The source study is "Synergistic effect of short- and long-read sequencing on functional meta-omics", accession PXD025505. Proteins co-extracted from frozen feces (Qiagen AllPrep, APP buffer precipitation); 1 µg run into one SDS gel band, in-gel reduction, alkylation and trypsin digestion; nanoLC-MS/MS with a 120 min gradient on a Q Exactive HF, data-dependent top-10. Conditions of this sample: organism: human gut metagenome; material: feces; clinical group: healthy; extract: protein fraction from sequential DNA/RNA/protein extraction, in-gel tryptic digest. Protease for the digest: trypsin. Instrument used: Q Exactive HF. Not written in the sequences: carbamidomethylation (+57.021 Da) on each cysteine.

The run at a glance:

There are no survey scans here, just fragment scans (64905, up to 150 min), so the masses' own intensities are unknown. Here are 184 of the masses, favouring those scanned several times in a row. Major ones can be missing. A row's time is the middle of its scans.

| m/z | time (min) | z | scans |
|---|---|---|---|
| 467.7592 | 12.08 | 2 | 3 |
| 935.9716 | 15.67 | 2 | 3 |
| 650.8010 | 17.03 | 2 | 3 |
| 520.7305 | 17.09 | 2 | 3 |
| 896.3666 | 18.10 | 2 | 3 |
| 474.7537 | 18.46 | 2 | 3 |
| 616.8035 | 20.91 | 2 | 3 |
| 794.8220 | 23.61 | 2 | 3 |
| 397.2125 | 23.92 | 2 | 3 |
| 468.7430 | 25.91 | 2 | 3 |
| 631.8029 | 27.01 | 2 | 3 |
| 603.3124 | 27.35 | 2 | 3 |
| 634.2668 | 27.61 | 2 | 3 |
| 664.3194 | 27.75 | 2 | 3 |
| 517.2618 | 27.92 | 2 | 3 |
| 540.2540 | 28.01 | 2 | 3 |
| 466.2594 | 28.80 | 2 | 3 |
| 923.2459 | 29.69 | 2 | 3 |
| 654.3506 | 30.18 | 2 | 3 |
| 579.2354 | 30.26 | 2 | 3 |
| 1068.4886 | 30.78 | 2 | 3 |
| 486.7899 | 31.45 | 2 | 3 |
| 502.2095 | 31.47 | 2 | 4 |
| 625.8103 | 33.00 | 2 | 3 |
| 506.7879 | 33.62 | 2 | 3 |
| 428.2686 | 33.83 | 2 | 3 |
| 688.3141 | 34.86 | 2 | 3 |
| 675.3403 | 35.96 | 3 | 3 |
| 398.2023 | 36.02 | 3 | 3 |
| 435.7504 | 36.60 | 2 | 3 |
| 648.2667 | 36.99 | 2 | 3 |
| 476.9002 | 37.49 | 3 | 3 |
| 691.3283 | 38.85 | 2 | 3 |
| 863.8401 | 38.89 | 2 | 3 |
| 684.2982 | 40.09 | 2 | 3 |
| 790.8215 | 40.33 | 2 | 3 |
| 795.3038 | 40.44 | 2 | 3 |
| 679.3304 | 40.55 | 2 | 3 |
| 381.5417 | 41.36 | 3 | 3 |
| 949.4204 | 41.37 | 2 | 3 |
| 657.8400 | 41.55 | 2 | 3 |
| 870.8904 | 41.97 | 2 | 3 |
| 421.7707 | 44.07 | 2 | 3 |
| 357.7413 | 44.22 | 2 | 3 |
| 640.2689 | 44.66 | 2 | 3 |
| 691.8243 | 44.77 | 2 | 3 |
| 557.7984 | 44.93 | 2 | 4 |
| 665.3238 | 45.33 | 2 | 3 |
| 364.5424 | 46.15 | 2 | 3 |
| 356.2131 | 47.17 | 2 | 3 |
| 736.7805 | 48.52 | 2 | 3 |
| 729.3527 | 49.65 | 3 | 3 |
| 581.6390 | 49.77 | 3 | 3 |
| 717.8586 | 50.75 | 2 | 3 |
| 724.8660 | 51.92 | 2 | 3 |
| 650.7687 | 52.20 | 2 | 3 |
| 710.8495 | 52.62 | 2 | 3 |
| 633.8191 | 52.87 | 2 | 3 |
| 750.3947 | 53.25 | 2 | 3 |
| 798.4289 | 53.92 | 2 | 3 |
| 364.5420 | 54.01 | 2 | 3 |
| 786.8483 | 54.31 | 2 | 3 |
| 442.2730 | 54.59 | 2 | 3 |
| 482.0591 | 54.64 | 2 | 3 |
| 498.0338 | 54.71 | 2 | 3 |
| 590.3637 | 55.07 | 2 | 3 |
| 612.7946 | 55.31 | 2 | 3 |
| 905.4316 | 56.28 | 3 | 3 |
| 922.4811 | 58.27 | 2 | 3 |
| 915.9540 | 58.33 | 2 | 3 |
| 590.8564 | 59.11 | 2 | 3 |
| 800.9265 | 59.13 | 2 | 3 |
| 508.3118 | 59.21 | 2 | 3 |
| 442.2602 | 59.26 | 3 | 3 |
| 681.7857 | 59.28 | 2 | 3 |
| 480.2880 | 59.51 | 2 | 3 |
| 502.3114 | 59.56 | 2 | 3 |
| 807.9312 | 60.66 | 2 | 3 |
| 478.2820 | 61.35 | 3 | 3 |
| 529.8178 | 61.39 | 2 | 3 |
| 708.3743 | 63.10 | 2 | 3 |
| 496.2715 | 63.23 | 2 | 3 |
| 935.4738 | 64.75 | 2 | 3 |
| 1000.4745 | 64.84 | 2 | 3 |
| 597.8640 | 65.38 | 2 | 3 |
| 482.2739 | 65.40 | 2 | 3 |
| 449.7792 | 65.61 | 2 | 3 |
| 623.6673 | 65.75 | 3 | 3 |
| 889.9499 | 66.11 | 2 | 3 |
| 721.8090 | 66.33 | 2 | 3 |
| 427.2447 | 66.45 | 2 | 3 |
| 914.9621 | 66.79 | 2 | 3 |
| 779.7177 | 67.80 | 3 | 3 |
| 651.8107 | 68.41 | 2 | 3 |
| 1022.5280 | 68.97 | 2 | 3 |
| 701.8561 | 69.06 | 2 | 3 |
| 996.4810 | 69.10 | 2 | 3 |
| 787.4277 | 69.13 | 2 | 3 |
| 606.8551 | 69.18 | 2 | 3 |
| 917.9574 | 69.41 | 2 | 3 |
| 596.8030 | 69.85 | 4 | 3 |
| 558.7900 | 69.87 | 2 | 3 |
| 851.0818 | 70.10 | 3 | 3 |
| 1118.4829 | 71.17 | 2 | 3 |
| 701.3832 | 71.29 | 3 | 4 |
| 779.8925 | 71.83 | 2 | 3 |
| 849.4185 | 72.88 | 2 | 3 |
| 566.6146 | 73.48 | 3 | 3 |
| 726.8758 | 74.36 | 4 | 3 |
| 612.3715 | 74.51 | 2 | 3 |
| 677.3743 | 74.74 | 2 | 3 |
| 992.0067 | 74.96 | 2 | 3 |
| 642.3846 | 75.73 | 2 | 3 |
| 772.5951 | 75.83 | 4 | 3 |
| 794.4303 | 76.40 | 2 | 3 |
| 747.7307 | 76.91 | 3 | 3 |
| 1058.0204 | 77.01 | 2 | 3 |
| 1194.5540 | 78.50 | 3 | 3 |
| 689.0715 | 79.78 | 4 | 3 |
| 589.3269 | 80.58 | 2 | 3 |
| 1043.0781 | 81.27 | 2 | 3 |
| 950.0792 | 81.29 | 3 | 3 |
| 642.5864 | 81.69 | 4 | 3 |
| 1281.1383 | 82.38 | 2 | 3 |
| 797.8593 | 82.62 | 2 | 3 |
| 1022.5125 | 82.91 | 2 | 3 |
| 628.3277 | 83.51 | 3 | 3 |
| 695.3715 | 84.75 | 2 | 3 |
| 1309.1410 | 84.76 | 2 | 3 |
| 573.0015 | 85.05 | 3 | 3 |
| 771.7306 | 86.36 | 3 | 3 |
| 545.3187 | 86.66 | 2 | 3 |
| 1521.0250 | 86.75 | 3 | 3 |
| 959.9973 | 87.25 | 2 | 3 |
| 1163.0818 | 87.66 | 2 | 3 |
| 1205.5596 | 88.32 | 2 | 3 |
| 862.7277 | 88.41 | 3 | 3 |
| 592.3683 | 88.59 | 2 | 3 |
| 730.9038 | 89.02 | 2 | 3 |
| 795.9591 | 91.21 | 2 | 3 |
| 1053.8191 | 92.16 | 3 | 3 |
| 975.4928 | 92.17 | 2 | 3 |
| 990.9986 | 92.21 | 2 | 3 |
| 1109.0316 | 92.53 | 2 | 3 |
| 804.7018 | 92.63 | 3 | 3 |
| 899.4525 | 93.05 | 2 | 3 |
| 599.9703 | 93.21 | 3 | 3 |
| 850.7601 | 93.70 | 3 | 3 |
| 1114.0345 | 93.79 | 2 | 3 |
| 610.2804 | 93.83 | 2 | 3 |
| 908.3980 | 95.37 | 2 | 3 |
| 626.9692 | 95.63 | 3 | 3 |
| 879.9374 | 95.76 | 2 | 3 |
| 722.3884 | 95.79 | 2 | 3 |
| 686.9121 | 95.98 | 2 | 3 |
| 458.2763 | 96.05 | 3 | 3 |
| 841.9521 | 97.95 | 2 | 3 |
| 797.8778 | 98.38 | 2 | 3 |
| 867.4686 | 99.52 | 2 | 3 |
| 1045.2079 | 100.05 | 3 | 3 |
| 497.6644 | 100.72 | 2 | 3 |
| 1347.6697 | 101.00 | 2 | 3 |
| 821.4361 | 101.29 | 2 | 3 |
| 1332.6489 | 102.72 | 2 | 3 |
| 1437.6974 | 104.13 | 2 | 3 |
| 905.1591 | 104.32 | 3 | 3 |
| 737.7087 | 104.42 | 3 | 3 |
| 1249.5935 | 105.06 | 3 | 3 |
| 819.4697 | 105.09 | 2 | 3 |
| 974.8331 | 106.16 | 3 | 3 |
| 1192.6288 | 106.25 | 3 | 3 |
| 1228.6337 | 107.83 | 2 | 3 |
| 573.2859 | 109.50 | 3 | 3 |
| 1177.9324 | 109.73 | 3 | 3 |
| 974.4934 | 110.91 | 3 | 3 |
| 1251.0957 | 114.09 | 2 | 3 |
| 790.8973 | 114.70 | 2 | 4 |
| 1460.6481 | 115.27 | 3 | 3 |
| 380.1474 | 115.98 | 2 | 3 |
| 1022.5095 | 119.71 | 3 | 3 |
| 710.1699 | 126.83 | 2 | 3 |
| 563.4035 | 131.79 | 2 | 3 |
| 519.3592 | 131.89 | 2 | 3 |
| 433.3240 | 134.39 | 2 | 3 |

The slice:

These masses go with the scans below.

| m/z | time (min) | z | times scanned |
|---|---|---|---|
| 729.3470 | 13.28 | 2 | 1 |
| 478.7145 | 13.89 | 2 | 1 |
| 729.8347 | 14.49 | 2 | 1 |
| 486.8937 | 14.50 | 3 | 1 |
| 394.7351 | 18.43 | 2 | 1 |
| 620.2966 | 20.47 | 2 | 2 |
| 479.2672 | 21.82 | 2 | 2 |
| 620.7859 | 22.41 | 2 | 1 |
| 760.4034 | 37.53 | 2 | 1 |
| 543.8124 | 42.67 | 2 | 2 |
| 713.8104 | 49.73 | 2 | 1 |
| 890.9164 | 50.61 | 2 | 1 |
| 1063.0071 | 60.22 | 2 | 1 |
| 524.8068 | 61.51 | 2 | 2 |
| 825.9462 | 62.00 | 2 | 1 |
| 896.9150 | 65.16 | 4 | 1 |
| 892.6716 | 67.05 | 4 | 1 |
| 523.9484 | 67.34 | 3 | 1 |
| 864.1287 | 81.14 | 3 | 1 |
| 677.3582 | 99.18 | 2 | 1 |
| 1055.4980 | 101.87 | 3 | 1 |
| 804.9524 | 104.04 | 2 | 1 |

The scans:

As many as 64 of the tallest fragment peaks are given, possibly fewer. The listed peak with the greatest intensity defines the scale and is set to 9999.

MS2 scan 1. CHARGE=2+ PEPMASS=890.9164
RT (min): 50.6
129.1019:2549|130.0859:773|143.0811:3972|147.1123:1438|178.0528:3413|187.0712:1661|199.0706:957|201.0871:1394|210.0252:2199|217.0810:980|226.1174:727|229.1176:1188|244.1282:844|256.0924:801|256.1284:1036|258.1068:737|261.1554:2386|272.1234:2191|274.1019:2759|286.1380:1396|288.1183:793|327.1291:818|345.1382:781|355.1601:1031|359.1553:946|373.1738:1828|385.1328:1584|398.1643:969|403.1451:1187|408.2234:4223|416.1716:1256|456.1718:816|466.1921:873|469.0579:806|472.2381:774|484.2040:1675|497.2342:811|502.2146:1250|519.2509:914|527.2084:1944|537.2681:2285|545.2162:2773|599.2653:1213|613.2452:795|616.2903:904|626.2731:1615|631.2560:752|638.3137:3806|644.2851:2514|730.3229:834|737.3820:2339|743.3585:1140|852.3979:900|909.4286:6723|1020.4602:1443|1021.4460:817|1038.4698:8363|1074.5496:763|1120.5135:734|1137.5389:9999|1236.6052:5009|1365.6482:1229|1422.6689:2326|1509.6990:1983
Call: AAESGEVVEGDVTEFNK
Confidence: 99%
Explained peaks:
  129.1019 y1-H2O
  130.0859 y1-NH3
  143.0811 b2
  147.1123 y1
  187.0712 internal GE
  199.0706 internal ES-H2O
  201.0871 internal AE
  217.0810 internal ES
  229.1176 internal EV
  244.1282 a3
  256.0924 internal ESG-H2O
  261.1554 y2
  272.1234 b3
  274.1019 internal ESG
  286.1380 internal GEV
  288.1183 internal AES
  345.1382 internal AESG
  359.1553 b4
  373.1738 internal SGEV
  398.1643 b5-H2O
  403.1451 internal ESGE
  408.2234 y3
  416.1716 b5
  519.2509 y4-H2O
  527.2084 b6-H2O
  537.2681 y4
  545.2162 b6
  616.2903 a7
  626.2731 b7-H2O
  638.3137 y5
  644.2851 b7
  737.3820 y6
  743.3585 b8
  909.4286 y8
  1020.4602 y9-H2O
  1021.4460 y9-NH3
  1038.4698 y9
  1120.5135 y10-NH3
  1137.5389 y10
  1236.6052 y11
  1365.6482 y12
  1422.6689 y13
  1509.6990 y14

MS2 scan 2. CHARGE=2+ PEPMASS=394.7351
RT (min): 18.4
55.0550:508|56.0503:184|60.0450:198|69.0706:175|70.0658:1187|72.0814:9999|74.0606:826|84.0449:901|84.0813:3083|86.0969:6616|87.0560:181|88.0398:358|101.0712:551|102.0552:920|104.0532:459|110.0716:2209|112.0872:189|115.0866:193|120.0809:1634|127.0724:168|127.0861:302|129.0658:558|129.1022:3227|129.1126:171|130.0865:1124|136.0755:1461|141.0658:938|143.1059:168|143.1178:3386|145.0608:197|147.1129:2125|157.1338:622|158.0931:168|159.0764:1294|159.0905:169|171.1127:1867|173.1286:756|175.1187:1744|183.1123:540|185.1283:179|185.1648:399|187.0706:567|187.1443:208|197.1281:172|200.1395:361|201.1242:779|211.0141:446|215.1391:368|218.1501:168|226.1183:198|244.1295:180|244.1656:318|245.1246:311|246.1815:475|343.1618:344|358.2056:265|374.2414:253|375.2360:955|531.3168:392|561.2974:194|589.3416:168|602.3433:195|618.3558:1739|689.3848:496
Call: VASGKQAK
Confidence: 70%
Other contenders: other [30%]
Explained peaks:
  60.0450 imm(S)
  72.0814 imm(V)
  84.0449 imm(Q-NH3)
  84.0813 imm(K-NH3)
  101.0712 imm(Q)
  129.1022 y1-H2O
  130.0865 y1-NH3
  143.1178 a2
  147.1129 y1
  171.1127 b2
  200.1395 y2-H2O
  201.1242 y2-NH3
  218.1501 y2
  531.3168 y5
  618.3558 y6
  689.3848 y7

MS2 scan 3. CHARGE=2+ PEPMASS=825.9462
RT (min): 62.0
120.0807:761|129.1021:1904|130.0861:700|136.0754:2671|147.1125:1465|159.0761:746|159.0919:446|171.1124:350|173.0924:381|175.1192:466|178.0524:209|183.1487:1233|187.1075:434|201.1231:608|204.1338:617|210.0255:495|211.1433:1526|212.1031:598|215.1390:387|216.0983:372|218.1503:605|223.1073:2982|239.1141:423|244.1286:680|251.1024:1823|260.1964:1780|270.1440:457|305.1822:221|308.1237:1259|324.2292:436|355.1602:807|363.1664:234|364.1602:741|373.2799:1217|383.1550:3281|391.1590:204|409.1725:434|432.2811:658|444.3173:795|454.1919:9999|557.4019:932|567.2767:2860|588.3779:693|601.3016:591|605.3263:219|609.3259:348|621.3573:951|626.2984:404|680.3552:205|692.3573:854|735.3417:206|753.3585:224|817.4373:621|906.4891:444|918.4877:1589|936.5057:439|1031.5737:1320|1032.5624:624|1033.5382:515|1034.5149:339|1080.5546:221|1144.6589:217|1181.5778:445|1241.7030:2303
Call: KAICQILVDEGYIK selected as M+1
Confidence: 55%
Other contenders: KAICQ(deam)ILVDEGYIK [5%]; other [40%]
Deamidation and a 13C precursor both add about 1 Da.
Explained peaks, assuming the first:
  129.1021 y1-H2O
  130.0861 y1-NH3
  136.0754 imm(Y)
  147.1125 y1
  260.1964 y2
  601.3016 b5
  605.3263 b11-H2O++
  609.3259 y5
  918.4877 y8-H2O
  936.5057 y8
  1031.5737 y9-H2O
  1032.5624 y9-NH3

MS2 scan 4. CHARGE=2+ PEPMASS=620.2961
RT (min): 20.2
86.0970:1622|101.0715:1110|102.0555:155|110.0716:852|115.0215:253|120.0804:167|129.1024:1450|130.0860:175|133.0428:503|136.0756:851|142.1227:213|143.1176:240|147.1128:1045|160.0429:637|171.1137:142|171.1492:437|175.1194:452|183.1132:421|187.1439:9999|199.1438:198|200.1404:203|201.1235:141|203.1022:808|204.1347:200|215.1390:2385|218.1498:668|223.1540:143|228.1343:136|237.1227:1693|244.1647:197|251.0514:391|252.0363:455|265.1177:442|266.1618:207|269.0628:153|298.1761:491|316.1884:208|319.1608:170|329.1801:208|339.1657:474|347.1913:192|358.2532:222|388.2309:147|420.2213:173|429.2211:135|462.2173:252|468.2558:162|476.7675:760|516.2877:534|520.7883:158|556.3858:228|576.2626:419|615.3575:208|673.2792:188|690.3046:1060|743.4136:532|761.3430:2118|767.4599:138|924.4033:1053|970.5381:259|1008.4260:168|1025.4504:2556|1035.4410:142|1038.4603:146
Call: TITYANNDEAK
Confidence: 99%
Explained peaks:
  86.0970 imm(L/I)
  102.0555 imm(E)
  129.1024 y1-H2O
  130.0860 y1-NH3
  136.0756 imm(Y)
  147.1128 y1
  187.1439 a2
  200.1404 y2-H2O
  201.1235 y2-NH3
  215.1390 b2
  218.1498 y2
  237.1227 internal TY-CO
  265.1177 internal TY
  298.1761 b3-H2O
  316.1884 b3
  329.1801 y3-H2O
  347.1913 y3
  462.2173 y4
  576.2626 y5
  673.2792 y6-NH3
  690.3046 y6
  761.3430 y7
  924.4033 y8
  1008.4260 y9-NH3
  1025.4504 y9

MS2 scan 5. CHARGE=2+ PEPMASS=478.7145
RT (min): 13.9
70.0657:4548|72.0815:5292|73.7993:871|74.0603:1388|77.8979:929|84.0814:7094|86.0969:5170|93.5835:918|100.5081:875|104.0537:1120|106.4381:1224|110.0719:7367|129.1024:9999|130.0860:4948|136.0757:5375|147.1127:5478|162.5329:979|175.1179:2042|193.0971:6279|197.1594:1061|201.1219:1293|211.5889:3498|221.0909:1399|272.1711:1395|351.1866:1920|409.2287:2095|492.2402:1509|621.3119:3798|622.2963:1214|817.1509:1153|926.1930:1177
Call: no confident match

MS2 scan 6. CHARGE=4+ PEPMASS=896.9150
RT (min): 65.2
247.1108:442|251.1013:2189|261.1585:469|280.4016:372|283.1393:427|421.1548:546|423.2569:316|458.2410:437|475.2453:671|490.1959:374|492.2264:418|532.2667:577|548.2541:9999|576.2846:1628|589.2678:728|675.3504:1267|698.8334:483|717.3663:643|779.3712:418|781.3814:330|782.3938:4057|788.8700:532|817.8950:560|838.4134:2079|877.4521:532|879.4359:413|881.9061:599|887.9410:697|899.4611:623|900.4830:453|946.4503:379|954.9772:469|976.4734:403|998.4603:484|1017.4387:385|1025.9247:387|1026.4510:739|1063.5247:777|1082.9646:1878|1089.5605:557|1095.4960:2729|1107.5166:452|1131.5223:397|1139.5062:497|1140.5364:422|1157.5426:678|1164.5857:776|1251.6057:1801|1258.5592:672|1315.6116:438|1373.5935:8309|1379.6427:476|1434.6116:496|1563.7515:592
Call: M(ox)VQDVKPGGVFMINCQWNDEELGHHLNAEAK selected as M+2
Confidence: 70%
Other contenders: M(ox)VQDVKPGGVFMINCQ(deam)WNDEELGHHLNAEAK selected as M+1 [10%]; M(ox)VQDVKPGGVFMIN(deam)CQWNDEELGHHLNAEAK selected as M+1 [5%]
Deamidation and a 13C precursor both add about 1 Da.
Explained peaks, assuming the first:
  247.1108 b2
  490.1959 b4
  532.2667 y5
  589.2678 b5
  717.3663 b6
  788.8700 y14++
  881.9061 y15++
  1017.4387 y17-NH3++
  1082.9646 y18++
  1089.5605 y10
  1139.5062 y19++

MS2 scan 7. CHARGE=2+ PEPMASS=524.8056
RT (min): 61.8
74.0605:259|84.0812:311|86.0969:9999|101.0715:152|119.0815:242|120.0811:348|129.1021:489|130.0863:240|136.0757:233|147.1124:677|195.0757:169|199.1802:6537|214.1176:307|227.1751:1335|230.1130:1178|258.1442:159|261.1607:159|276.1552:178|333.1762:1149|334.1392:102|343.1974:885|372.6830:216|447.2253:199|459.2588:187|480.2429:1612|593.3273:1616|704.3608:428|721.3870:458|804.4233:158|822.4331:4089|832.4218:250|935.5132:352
Call: LITQLFGEK
Confidence: 99%
Explained peaks:
  74.0605 imm(T)
  84.0812 imm(K-NH3)
  86.0969 imm(L/I)
  101.0715 imm(Q)
  120.0811 imm(F)
  129.1021 y1-H2O
  130.0863 y1-NH3
  147.1124 y1
  199.1802 a2
  227.1751 b2
  230.1130 internal TQ
  258.1442 y2-H2O
  261.1607 internal LF
  276.1552 y2
  333.1762 y3
  334.1392 internal FGE
  343.1974 internal ITQ
  447.2253 internal LFGE
  459.2588 y8-H2O++
  480.2429 y4
  593.3273 y5
  704.3608 y6-NH3
  721.3870 y6
  804.4233 y7-H2O
  822.4331 y7
  935.5132 y8

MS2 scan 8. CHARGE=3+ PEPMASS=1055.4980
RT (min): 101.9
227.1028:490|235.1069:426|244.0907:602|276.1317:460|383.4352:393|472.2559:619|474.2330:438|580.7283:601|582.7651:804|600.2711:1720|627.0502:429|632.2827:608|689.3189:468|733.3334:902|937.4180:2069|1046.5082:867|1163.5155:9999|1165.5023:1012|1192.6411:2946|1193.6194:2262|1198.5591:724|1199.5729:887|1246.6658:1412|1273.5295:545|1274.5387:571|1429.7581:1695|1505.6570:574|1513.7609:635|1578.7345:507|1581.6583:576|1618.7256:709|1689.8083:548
Call: YEGHIPCELVFQALDNLPEGFTCPAER selected as M+2
Confidence: 90%
Explained peaks:
  227.1028 internal PE
  472.2559 y4
  600.2711 b5
  632.2827 y5
  733.3334 y6
  937.4180 y8
  1163.5155 y10
  1198.5591 b10
  1199.5729 b10 M+1
  1505.6570 y13
  1618.7256 y14
  1689.8083 y15

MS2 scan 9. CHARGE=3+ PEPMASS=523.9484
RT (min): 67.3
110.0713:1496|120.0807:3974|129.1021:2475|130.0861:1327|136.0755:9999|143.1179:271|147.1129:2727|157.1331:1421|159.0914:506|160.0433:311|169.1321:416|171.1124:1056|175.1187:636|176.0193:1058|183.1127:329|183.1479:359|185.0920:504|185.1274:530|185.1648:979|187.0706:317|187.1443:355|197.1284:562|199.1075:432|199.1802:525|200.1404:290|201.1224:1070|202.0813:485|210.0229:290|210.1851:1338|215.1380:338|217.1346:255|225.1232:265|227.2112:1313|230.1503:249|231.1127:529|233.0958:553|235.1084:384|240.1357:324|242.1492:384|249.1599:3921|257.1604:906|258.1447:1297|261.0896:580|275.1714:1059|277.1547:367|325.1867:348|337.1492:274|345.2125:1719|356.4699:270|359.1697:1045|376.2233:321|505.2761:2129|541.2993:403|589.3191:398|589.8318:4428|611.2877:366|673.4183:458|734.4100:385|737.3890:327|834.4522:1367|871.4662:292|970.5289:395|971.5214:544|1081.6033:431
Call: YLDPPLHEFLPTK
Confidence: 99%
Explained peaks:
  110.0713 imm(H)
  120.0807 imm(F)
  129.1021 y1-H2O
  130.0861 y1-NH3
  136.0755 imm(Y)
  147.1129 y1
  171.1124 internal PT-CO
  199.1075 internal PT
  230.1503 y2-H2O
  249.1599 a2
  277.1547 b2
  345.2125 y3
  589.8318 y10++
  734.4100 y6
  871.4662 y7
  1081.6033 y9

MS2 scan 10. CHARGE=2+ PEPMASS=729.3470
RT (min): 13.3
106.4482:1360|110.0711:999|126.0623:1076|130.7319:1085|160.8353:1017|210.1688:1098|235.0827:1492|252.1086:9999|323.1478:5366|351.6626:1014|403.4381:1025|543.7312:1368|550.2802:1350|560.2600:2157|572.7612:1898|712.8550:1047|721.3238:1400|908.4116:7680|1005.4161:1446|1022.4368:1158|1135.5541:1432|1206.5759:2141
Call: NHALNPNHPCQR
Confidence: 90%
Explained peaks:
  110.0711 imm(H)
  235.0827 b2-NH3
  252.1086 b2
  323.1478 b3
  550.2802 b5
  560.2600 y4
  908.4116 y7
  1005.4161 y8-NH3
  1135.5541 y9
  1206.5759 y10

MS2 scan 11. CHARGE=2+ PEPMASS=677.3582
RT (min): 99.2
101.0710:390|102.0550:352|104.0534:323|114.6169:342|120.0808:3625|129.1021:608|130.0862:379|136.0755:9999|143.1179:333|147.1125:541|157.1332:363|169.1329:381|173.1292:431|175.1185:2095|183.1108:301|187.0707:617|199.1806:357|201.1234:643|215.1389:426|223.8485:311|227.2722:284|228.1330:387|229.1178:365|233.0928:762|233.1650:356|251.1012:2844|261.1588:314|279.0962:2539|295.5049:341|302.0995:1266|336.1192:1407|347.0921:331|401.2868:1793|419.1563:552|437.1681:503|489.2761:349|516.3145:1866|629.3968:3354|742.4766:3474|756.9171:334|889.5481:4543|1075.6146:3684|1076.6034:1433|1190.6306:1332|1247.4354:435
Call: YDGEFLLDIIR
Confidence: 99%
Explained peaks:
  102.0550 imm(E)
  120.0808 imm(F)
  136.0755 imm(Y)
  175.1185 y1
  187.0707 internal GE
  201.1234 internal LD-CO
  229.1178 internal LD
  233.1650 internal FL-CO
  251.1012 a2
  261.1588 internal FL
  279.0962 b2
  302.0995 internal DGE
  336.1192 b3
  401.2868 y3
  516.3145 y4
  629.3968 y5
  742.4766 y6
  889.5481 y7
  1075.6146 y9
  1190.6306 y10

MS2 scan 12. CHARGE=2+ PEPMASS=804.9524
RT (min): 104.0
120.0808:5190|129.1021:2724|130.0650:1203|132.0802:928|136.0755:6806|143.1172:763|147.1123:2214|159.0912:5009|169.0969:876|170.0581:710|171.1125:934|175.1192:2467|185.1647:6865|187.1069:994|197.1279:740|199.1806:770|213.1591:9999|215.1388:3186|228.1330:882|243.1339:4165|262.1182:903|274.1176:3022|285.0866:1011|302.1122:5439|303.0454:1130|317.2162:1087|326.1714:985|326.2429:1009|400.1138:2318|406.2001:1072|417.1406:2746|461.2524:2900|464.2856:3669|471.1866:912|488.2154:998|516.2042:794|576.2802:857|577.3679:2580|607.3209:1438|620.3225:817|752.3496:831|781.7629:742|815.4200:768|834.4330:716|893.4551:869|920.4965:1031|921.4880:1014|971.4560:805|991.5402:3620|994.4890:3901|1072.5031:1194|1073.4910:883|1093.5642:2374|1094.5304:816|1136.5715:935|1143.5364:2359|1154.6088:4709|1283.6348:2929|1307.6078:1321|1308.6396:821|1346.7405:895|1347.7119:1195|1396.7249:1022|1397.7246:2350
Call: VLLEYADDIIFGLK
Confidence: 90%
Explained peaks:
  120.0808 imm(F)
  129.1021 y1-H2O
  136.0755 imm(Y)
  143.1172 internal GL-CO
  147.1123 y1
  171.1125 internal GL
  185.1647 a2
  213.1591 b2
  215.1388 internal LE-CO
  243.1339 internal LE
  317.2162 y3
  326.2429 b3
  464.2856 y4
  577.3679 y5
  920.4965 y8
  991.5402 y9
  1154.6088 y10
  1283.6348 y11
  1396.7249 y12

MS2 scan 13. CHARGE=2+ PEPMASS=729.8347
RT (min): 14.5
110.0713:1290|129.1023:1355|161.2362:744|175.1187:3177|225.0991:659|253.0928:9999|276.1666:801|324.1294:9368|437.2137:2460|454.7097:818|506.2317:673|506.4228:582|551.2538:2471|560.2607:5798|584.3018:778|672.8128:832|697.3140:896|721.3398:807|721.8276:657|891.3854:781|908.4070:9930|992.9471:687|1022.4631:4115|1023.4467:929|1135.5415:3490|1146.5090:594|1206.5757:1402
Relative to scan 10, the neutral mass is about 0.98 Da heavier. Shared peaks include that scan's y4, y7, y9 and y10. Shifted by that mass: that scan's b3 to 324.1294, b5 to 551.2538.
Call: N(deam)HALNPNHPCQR
Confidence: 90%
Explained peaks:
  110.0713 imm(H)
  175.1187 y1
  225.0991 a2
  253.0928 b2
  324.1294 b3
  437.2137 b4
  454.7097 y7++
  551.2538 b5
  560.2607 y4
  697.3140 y5
  891.3854 y7-NH3
  908.4070 y7
  1022.4631 y8
  1135.5415 y9
  1206.5757 y10

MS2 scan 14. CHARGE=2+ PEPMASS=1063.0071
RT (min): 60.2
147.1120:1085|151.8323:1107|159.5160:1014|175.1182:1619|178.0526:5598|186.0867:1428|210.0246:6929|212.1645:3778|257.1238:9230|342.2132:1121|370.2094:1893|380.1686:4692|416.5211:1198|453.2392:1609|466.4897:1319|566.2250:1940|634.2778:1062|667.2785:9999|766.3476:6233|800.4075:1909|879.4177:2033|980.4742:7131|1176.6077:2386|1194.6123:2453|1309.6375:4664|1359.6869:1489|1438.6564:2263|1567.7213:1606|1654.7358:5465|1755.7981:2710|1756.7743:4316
Call: AGQLTSEEDTLTLVTADHSH
Confidence: 99%
Explained peaks:
  186.0867 internal GQ
  257.1238 b3
  342.2132 a4
  370.2094 b4
  380.1686 y3
  453.2392 b5-H2O
  566.2250 y5
  667.2785 y6
  766.3476 y7
  879.4177 y8
  980.4742 y9
  1176.6077 y11-H2O
  1194.6123 y11
  1309.6375 y12
  1359.6869 b13
  1438.6564 y13
  1567.7213 y14
  1654.7358 y15
  1755.7981 y16

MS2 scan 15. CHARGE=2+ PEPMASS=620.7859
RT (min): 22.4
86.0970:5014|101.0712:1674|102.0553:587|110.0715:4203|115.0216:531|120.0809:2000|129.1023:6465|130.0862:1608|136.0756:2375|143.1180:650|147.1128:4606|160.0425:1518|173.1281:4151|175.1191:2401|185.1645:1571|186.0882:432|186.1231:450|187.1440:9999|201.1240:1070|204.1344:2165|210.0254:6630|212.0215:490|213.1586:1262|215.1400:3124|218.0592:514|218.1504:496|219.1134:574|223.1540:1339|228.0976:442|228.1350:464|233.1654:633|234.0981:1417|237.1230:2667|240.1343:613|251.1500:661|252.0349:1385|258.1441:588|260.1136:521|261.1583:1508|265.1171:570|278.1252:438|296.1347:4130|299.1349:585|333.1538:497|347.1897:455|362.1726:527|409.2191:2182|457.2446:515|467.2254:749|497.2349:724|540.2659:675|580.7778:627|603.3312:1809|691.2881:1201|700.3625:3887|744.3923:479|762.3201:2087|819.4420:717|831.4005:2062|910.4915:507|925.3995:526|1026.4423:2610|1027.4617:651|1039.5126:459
Relative to scan 4, the neutral mass is about 0.98 Da heavier. The peaks in common include that scan's b2, y1, y2 and y3. Moved by the same mass: that scan's y6 to 691.2881, y7 to 762.3201, y8 to 925.3995, y9 to 1026.4423.
Call: TITYAN(deam)NDEAK
Confidence: 55%
Other contenders: TITYANN(deam)DEAK [45%]
Localization is not certain.
Explained peaks, assuming the first:
  86.0970 imm(L/I)
  102.0553 imm(E)
  129.1023 y1-H2O
  130.0862 y1-NH3
  136.0756 imm(Y)
  147.1128 y1
  187.1440 a2
  201.1240 y2-NH3
  215.1400 b2
  218.1504 y2
  347.1897 y3
  691.2881 y6
  762.3201 y7
  925.3995 y8
  1026.4423 y9

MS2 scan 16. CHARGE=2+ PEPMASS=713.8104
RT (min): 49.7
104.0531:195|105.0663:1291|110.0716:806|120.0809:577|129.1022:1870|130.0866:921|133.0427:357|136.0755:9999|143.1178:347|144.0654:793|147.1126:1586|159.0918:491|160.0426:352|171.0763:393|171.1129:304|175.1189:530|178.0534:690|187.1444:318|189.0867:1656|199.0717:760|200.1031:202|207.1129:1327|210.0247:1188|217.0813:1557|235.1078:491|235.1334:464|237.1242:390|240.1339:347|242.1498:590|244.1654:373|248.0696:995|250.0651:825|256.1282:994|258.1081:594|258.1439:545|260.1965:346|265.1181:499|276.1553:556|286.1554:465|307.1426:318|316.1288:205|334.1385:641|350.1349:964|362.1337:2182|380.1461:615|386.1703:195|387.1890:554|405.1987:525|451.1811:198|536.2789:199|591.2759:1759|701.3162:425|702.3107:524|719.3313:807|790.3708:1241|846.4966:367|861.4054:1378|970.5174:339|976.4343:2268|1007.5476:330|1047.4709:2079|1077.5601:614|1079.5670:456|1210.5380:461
Call: DTYADAAQWEEK
Confidence: 99%
Explained peaks:
  129.1022 y1-H2O
  130.0866 y1-NH3
  136.0755 imm(Y)
  147.1126 y1
  159.0918 imm(W)
  189.0867 a2
  199.0717 b2-H2O
  200.1031 internal AQ
  207.1129 internal YA-CO
  217.0813 b2
  235.1078 internal YA
  237.1242 internal TY-CO
  258.1081 internal ADA
  258.1439 y2-H2O
  265.1181 internal TY
  276.1553 y2
  316.1288 internal WE
  350.1349 internal YAD
  362.1337 b3-H2O
  380.1461 b3
  387.1890 y3-H2O
  405.1987 y3
  451.1811 b4
  591.2759 y4
  701.3162 y5-H2O
  702.3107 y5-NH3
  719.3313 y5
  790.3708 y6
  861.4054 y7
  976.4343 y8
  1047.4709 y9
  1210.5380 y10

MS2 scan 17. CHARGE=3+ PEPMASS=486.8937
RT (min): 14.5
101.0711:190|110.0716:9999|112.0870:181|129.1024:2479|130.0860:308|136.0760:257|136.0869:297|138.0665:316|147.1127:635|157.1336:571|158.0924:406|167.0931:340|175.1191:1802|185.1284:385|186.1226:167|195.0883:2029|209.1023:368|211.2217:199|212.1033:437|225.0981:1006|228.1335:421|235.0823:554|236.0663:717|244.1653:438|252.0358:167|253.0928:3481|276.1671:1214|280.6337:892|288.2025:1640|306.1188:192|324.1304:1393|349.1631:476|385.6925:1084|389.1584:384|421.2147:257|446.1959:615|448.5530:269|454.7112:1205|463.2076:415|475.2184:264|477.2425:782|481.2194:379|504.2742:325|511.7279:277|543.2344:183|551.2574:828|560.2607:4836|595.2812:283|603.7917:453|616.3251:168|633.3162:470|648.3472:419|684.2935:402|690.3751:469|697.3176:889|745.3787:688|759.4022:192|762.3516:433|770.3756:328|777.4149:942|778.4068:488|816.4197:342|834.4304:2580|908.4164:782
The same neutral mass as scan 13, in a different charge state and at about the same time. Recurring here: that scan's b2, b3, b5, y1, y4, y5, y7 and y7++.
Call: N(deam)HALNPNHPCQR
Confidence: 99%
Explained peaks:
  101.0711 imm(Q)
  110.0716 imm(H)
  112.0870 imm(R-NH3)
  157.1336 internal AL-CO
  158.0924 y1-NH3
  175.1191 y1
  185.1284 internal AL
  209.1023 internal HA
  212.1033 internal NP
  225.0981 a2
  228.1335 internal LN
  235.0823 b2-H2O
  236.0663 b2-NH3
  253.0928 b2
  280.6337 y4++
  306.1188 b3-H2O
  324.1304 b3
  349.1631 y5++
  446.1959 y7-NH3++
  448.5530 y11+++
  454.7112 y7++
  463.2076 y3
  481.2194 precursor-NH3+++
  511.7279 y8++
  543.2344 y4-NH3
  551.2574 b5
  560.2607 y4
  595.2812 y10-NH3++
  603.7917 y10++
  697.3176 y5
  762.3516 b7
  908.4164 y7

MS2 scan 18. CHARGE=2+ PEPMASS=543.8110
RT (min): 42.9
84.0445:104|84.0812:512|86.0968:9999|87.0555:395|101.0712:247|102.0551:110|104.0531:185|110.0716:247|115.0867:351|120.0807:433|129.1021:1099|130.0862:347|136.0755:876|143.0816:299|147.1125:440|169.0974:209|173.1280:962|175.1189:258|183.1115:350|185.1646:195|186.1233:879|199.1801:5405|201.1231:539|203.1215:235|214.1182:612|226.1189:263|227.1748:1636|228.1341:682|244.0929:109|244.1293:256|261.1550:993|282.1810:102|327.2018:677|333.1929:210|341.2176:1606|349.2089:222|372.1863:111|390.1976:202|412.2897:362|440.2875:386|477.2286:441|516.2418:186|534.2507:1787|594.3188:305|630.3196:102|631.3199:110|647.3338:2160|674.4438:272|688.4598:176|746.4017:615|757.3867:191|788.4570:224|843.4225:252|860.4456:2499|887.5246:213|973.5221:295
Call: IINVLGSENK
Confidence: 99%
Explained peaks:
  84.0445 imm(E-H2O)
  84.0812 imm(K-NH3)
  86.0968 imm(L/I)
  87.0555 imm(N)
  102.0551 imm(E)
  129.1021 y1-H2O
  130.0862 y1-NH3
  147.1125 y1
  186.1233 internal NV-CO
  199.1801 a2
  214.1182 internal NV
  227.1748 b2
  228.1341 internal IN
  244.0929 internal EN
  244.1293 y2-NH3
  261.1550 y2
  327.2018 internal INV
  341.2176 b3
  372.1863 y3-H2O
  390.1976 y3
  412.2897 a4
  440.2875 b4
  477.2286 y4
  516.2418 y5-H2O
  534.2507 y5
  647.3338 y6
  746.4017 y7
  843.4225 y8-NH3
  860.4456 y8
  973.5221 y9

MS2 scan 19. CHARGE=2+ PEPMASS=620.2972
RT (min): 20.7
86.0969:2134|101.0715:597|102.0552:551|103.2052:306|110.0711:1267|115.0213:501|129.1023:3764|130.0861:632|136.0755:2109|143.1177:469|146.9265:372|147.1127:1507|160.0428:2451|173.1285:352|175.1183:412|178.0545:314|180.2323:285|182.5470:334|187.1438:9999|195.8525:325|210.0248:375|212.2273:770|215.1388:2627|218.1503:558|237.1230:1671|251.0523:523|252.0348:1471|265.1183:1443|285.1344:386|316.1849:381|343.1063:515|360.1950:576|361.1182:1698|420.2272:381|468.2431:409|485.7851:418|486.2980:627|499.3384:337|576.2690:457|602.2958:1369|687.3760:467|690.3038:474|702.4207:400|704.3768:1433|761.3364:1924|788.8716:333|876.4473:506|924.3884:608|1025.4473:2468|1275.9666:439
Same precursor as scan 4. Shared peaks include that scan's b3, y1, y2, y5, y6, y7, y8 and y9.
Call: TITYANNDEAK
Confidence: 99%
Explained peaks:
  86.0969 imm(L/I)
  102.0552 imm(E)
  129.1023 y1-H2O
  130.0861 y1-NH3
  136.0755 imm(Y)
  147.1127 y1
  187.1438 a2
  215.1388 b2
  218.1503 y2
  237.1230 internal TY-CO
  265.1183 internal TY
  316.1849 b3
  576.2690 y5
  690.3038 y6
  761.3364 y7
  924.3884 y8
  1025.4473 y9

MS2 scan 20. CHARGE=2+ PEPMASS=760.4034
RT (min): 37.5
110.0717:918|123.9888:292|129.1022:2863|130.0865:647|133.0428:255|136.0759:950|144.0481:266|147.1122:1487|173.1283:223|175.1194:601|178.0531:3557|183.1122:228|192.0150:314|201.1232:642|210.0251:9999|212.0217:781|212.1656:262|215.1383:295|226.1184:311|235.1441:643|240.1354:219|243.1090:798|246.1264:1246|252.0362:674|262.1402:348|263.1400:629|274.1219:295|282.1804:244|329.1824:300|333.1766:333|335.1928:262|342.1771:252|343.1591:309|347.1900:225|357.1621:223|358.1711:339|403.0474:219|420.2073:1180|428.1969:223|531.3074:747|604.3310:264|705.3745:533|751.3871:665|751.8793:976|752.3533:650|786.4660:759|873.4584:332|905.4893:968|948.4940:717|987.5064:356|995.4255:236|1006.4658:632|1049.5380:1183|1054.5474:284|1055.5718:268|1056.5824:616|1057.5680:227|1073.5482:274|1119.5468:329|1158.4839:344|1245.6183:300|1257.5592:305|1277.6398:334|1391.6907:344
Call: KNDLTGSVTAISADK
Confidence: 99%
Explained peaks:
  129.1022 y1-H2O
  130.0865 y1-NH3
  147.1122 y1
  226.1184 b2-NH3
  262.1402 y2
  333.1766 y3
  343.1591 internal NDL
  358.1711 b3
  420.2073 y4
  604.3310 y6
  705.3745 y7
  751.3871 precursor-H2O++
  751.8793 precursor-NH3++
  873.4584 y9-H2O
  948.4940 y10
  987.5064 b10
  1049.5380 y11
  1277.6398 y13
  1391.6907 y14

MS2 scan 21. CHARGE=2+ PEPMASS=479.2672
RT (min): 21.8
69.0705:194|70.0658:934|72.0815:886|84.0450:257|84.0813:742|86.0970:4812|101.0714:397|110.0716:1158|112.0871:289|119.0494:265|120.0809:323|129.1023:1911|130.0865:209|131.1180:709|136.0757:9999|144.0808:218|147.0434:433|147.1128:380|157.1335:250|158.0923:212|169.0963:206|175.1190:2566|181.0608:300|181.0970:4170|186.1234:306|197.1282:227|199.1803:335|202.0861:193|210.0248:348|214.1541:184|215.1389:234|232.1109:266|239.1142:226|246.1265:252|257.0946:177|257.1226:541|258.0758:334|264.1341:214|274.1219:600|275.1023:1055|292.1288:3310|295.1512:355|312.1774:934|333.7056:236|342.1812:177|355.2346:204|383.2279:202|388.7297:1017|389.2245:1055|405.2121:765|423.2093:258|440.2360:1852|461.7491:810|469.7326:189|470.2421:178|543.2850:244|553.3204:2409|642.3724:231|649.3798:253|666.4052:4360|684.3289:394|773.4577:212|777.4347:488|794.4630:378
Call: YQLIQHR
Confidence: 99%
Explained peaks:
  84.0450 imm(Q-NH3)
  86.0970 imm(L/I)
  101.0714 imm(Q)
  110.0716 imm(H)
  112.0871 imm(R-NH3)
  136.0757 imm(Y)
  158.0923 y1-NH3
  175.1190 y1
  264.1341 a2
  274.1219 b2-H2O
  275.1023 b2-NH3
  292.1288 b2
  295.1512 y2-NH3
  312.1774 y2
  333.7056 y5++
  355.2346 internal QLI
  389.2245 y6-NH3++
  405.2121 b3
  423.2093 y3-NH3
  440.2360 y3
  553.3204 y4
  649.3798 y5-NH3
  666.4052 y5
  777.4347 y6-NH3
  794.4630 y6

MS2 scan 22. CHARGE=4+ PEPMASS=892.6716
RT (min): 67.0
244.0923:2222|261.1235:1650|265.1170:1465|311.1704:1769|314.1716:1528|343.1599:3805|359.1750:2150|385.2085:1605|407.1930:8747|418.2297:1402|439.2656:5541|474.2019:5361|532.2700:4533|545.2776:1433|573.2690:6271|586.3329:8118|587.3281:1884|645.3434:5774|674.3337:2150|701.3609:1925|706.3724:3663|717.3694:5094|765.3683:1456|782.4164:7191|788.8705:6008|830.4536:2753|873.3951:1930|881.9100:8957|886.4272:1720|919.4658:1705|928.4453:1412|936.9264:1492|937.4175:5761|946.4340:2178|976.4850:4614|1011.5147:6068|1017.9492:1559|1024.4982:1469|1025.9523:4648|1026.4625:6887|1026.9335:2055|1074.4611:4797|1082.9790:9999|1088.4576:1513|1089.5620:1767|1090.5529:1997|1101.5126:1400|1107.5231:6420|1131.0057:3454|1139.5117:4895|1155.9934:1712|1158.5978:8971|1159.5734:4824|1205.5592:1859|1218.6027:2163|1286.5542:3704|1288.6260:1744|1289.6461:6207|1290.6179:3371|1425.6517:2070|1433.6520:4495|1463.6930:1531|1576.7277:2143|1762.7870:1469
Call: MVQDVKPGGVFMINCQWNDEELGHHLNAEAK selected as M+1
Confidence: 99%
Explained peaks:
  244.0923 internal QD
  311.1704 internal PGGV
  314.1716 y6-H2O++
  343.1599 internal VQD
  359.1750 b3
  418.2297 y4
  474.2019 b4
  532.2700 y5
  545.2776 a5
  573.2690 b5
  674.3337 y12++
  701.3609 b6
  782.4164 y7
  788.8705 y14++
  873.3951 y15-NH3++
  881.9100 y15++
  919.4658 y8
  936.9264 y16-H2O++
  937.4175 y16-NH3++
  976.4850 y9
  1011.5147 b10
  1025.9523 y17++
  1026.4625 y17++ M+1
  1074.4611 y18-NH3++
  1082.9790 y18++
  1089.5620 y10
  1101.5126 b19-H2O++
  1131.0057 y19-NH3++
  1139.5117 y19++
  1158.5978 b11
  1218.6027 y11
  1289.6461 b12
  1433.6520 y25++
  1576.7277 y14
  1762.7870 y15

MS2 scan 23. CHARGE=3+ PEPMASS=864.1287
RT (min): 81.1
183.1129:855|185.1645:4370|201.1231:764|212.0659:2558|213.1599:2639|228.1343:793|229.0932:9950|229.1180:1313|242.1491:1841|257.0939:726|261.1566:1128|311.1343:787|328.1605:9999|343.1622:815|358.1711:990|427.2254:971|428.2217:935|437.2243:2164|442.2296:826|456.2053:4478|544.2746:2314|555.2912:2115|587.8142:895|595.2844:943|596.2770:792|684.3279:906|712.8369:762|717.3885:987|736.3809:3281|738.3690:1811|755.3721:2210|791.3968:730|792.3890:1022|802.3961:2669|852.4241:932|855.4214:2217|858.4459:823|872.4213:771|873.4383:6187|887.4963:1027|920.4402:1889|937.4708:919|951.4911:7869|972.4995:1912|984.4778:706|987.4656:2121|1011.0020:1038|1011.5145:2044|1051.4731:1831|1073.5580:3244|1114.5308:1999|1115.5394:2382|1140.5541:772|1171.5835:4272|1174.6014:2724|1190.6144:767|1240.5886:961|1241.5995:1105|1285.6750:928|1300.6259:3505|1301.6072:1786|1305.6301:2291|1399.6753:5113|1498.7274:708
Call: VLNDKFGILDGLMTTVHSTTATQK
Confidence: 90%
Explained peaks:
  185.1645 a2
  213.1599 b2
  343.1622 internal LND
  358.1711 internal NDK
  428.2217 y8-H2O++
  437.2243 y8++
  442.2296 b4
  587.8142 y11++
  717.3885 b6
  736.3809 y7
  738.3690 y14++
  852.4241 y16++
  855.4214 y8-H2O
  858.4459 precursor-NH3+++
  873.4383 y8
  887.4963 b8
  937.4708 y18++
  972.4995 y9
  1073.5580 y10
  1174.6014 y11
  1305.6301 y12

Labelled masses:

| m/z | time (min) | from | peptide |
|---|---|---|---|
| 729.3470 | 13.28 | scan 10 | NHALNPNHPCQR |
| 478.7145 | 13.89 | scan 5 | unknown |
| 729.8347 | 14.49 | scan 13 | N(deam)HALNPNHPCQR |
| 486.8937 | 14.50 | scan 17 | N(deam)HALNPNHPCQR |
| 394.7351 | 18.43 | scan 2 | VASGKQAK (uncertain) |
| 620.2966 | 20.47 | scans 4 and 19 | TITYANNDEAK |
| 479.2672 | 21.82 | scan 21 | YQLIQHR |
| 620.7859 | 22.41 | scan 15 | TITYAN(deam)NDEAK (site uncertain) |
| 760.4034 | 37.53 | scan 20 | KNDLTGSVTAISADK |
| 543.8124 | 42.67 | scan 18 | IINVLGSENK |
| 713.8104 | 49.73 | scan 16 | DTYADAAQWEEK |
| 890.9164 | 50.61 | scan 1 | AAESGEVVEGDVTEFNK |
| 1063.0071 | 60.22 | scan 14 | AGQLTSEEDTLTLVTADHSH |
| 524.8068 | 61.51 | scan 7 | LITQLFGEK |
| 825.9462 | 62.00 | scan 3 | KAICQILVDEGYIK selected as M+1 (uncertain) |
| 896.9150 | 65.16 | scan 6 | M(ox)VQDVKPGGVFMINCQWNDEELGHHLNAEAK selected as M+2 (uncertain) |
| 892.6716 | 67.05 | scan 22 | MVQDVKPGGVFMINCQWNDEELGHHLNAEAK selected as M+1 |
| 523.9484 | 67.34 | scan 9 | YLDPPLHEFLPTK |
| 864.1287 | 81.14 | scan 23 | VLNDKFGILDGLMTTVHSTTATQK |
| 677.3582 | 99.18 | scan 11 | YDGEFLLDIIR |
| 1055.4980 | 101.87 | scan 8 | YEGHIPCELVFQALDNLPEGFTCPAER selected as M+2 |
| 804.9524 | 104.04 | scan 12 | VLLEYADDIIFGLK |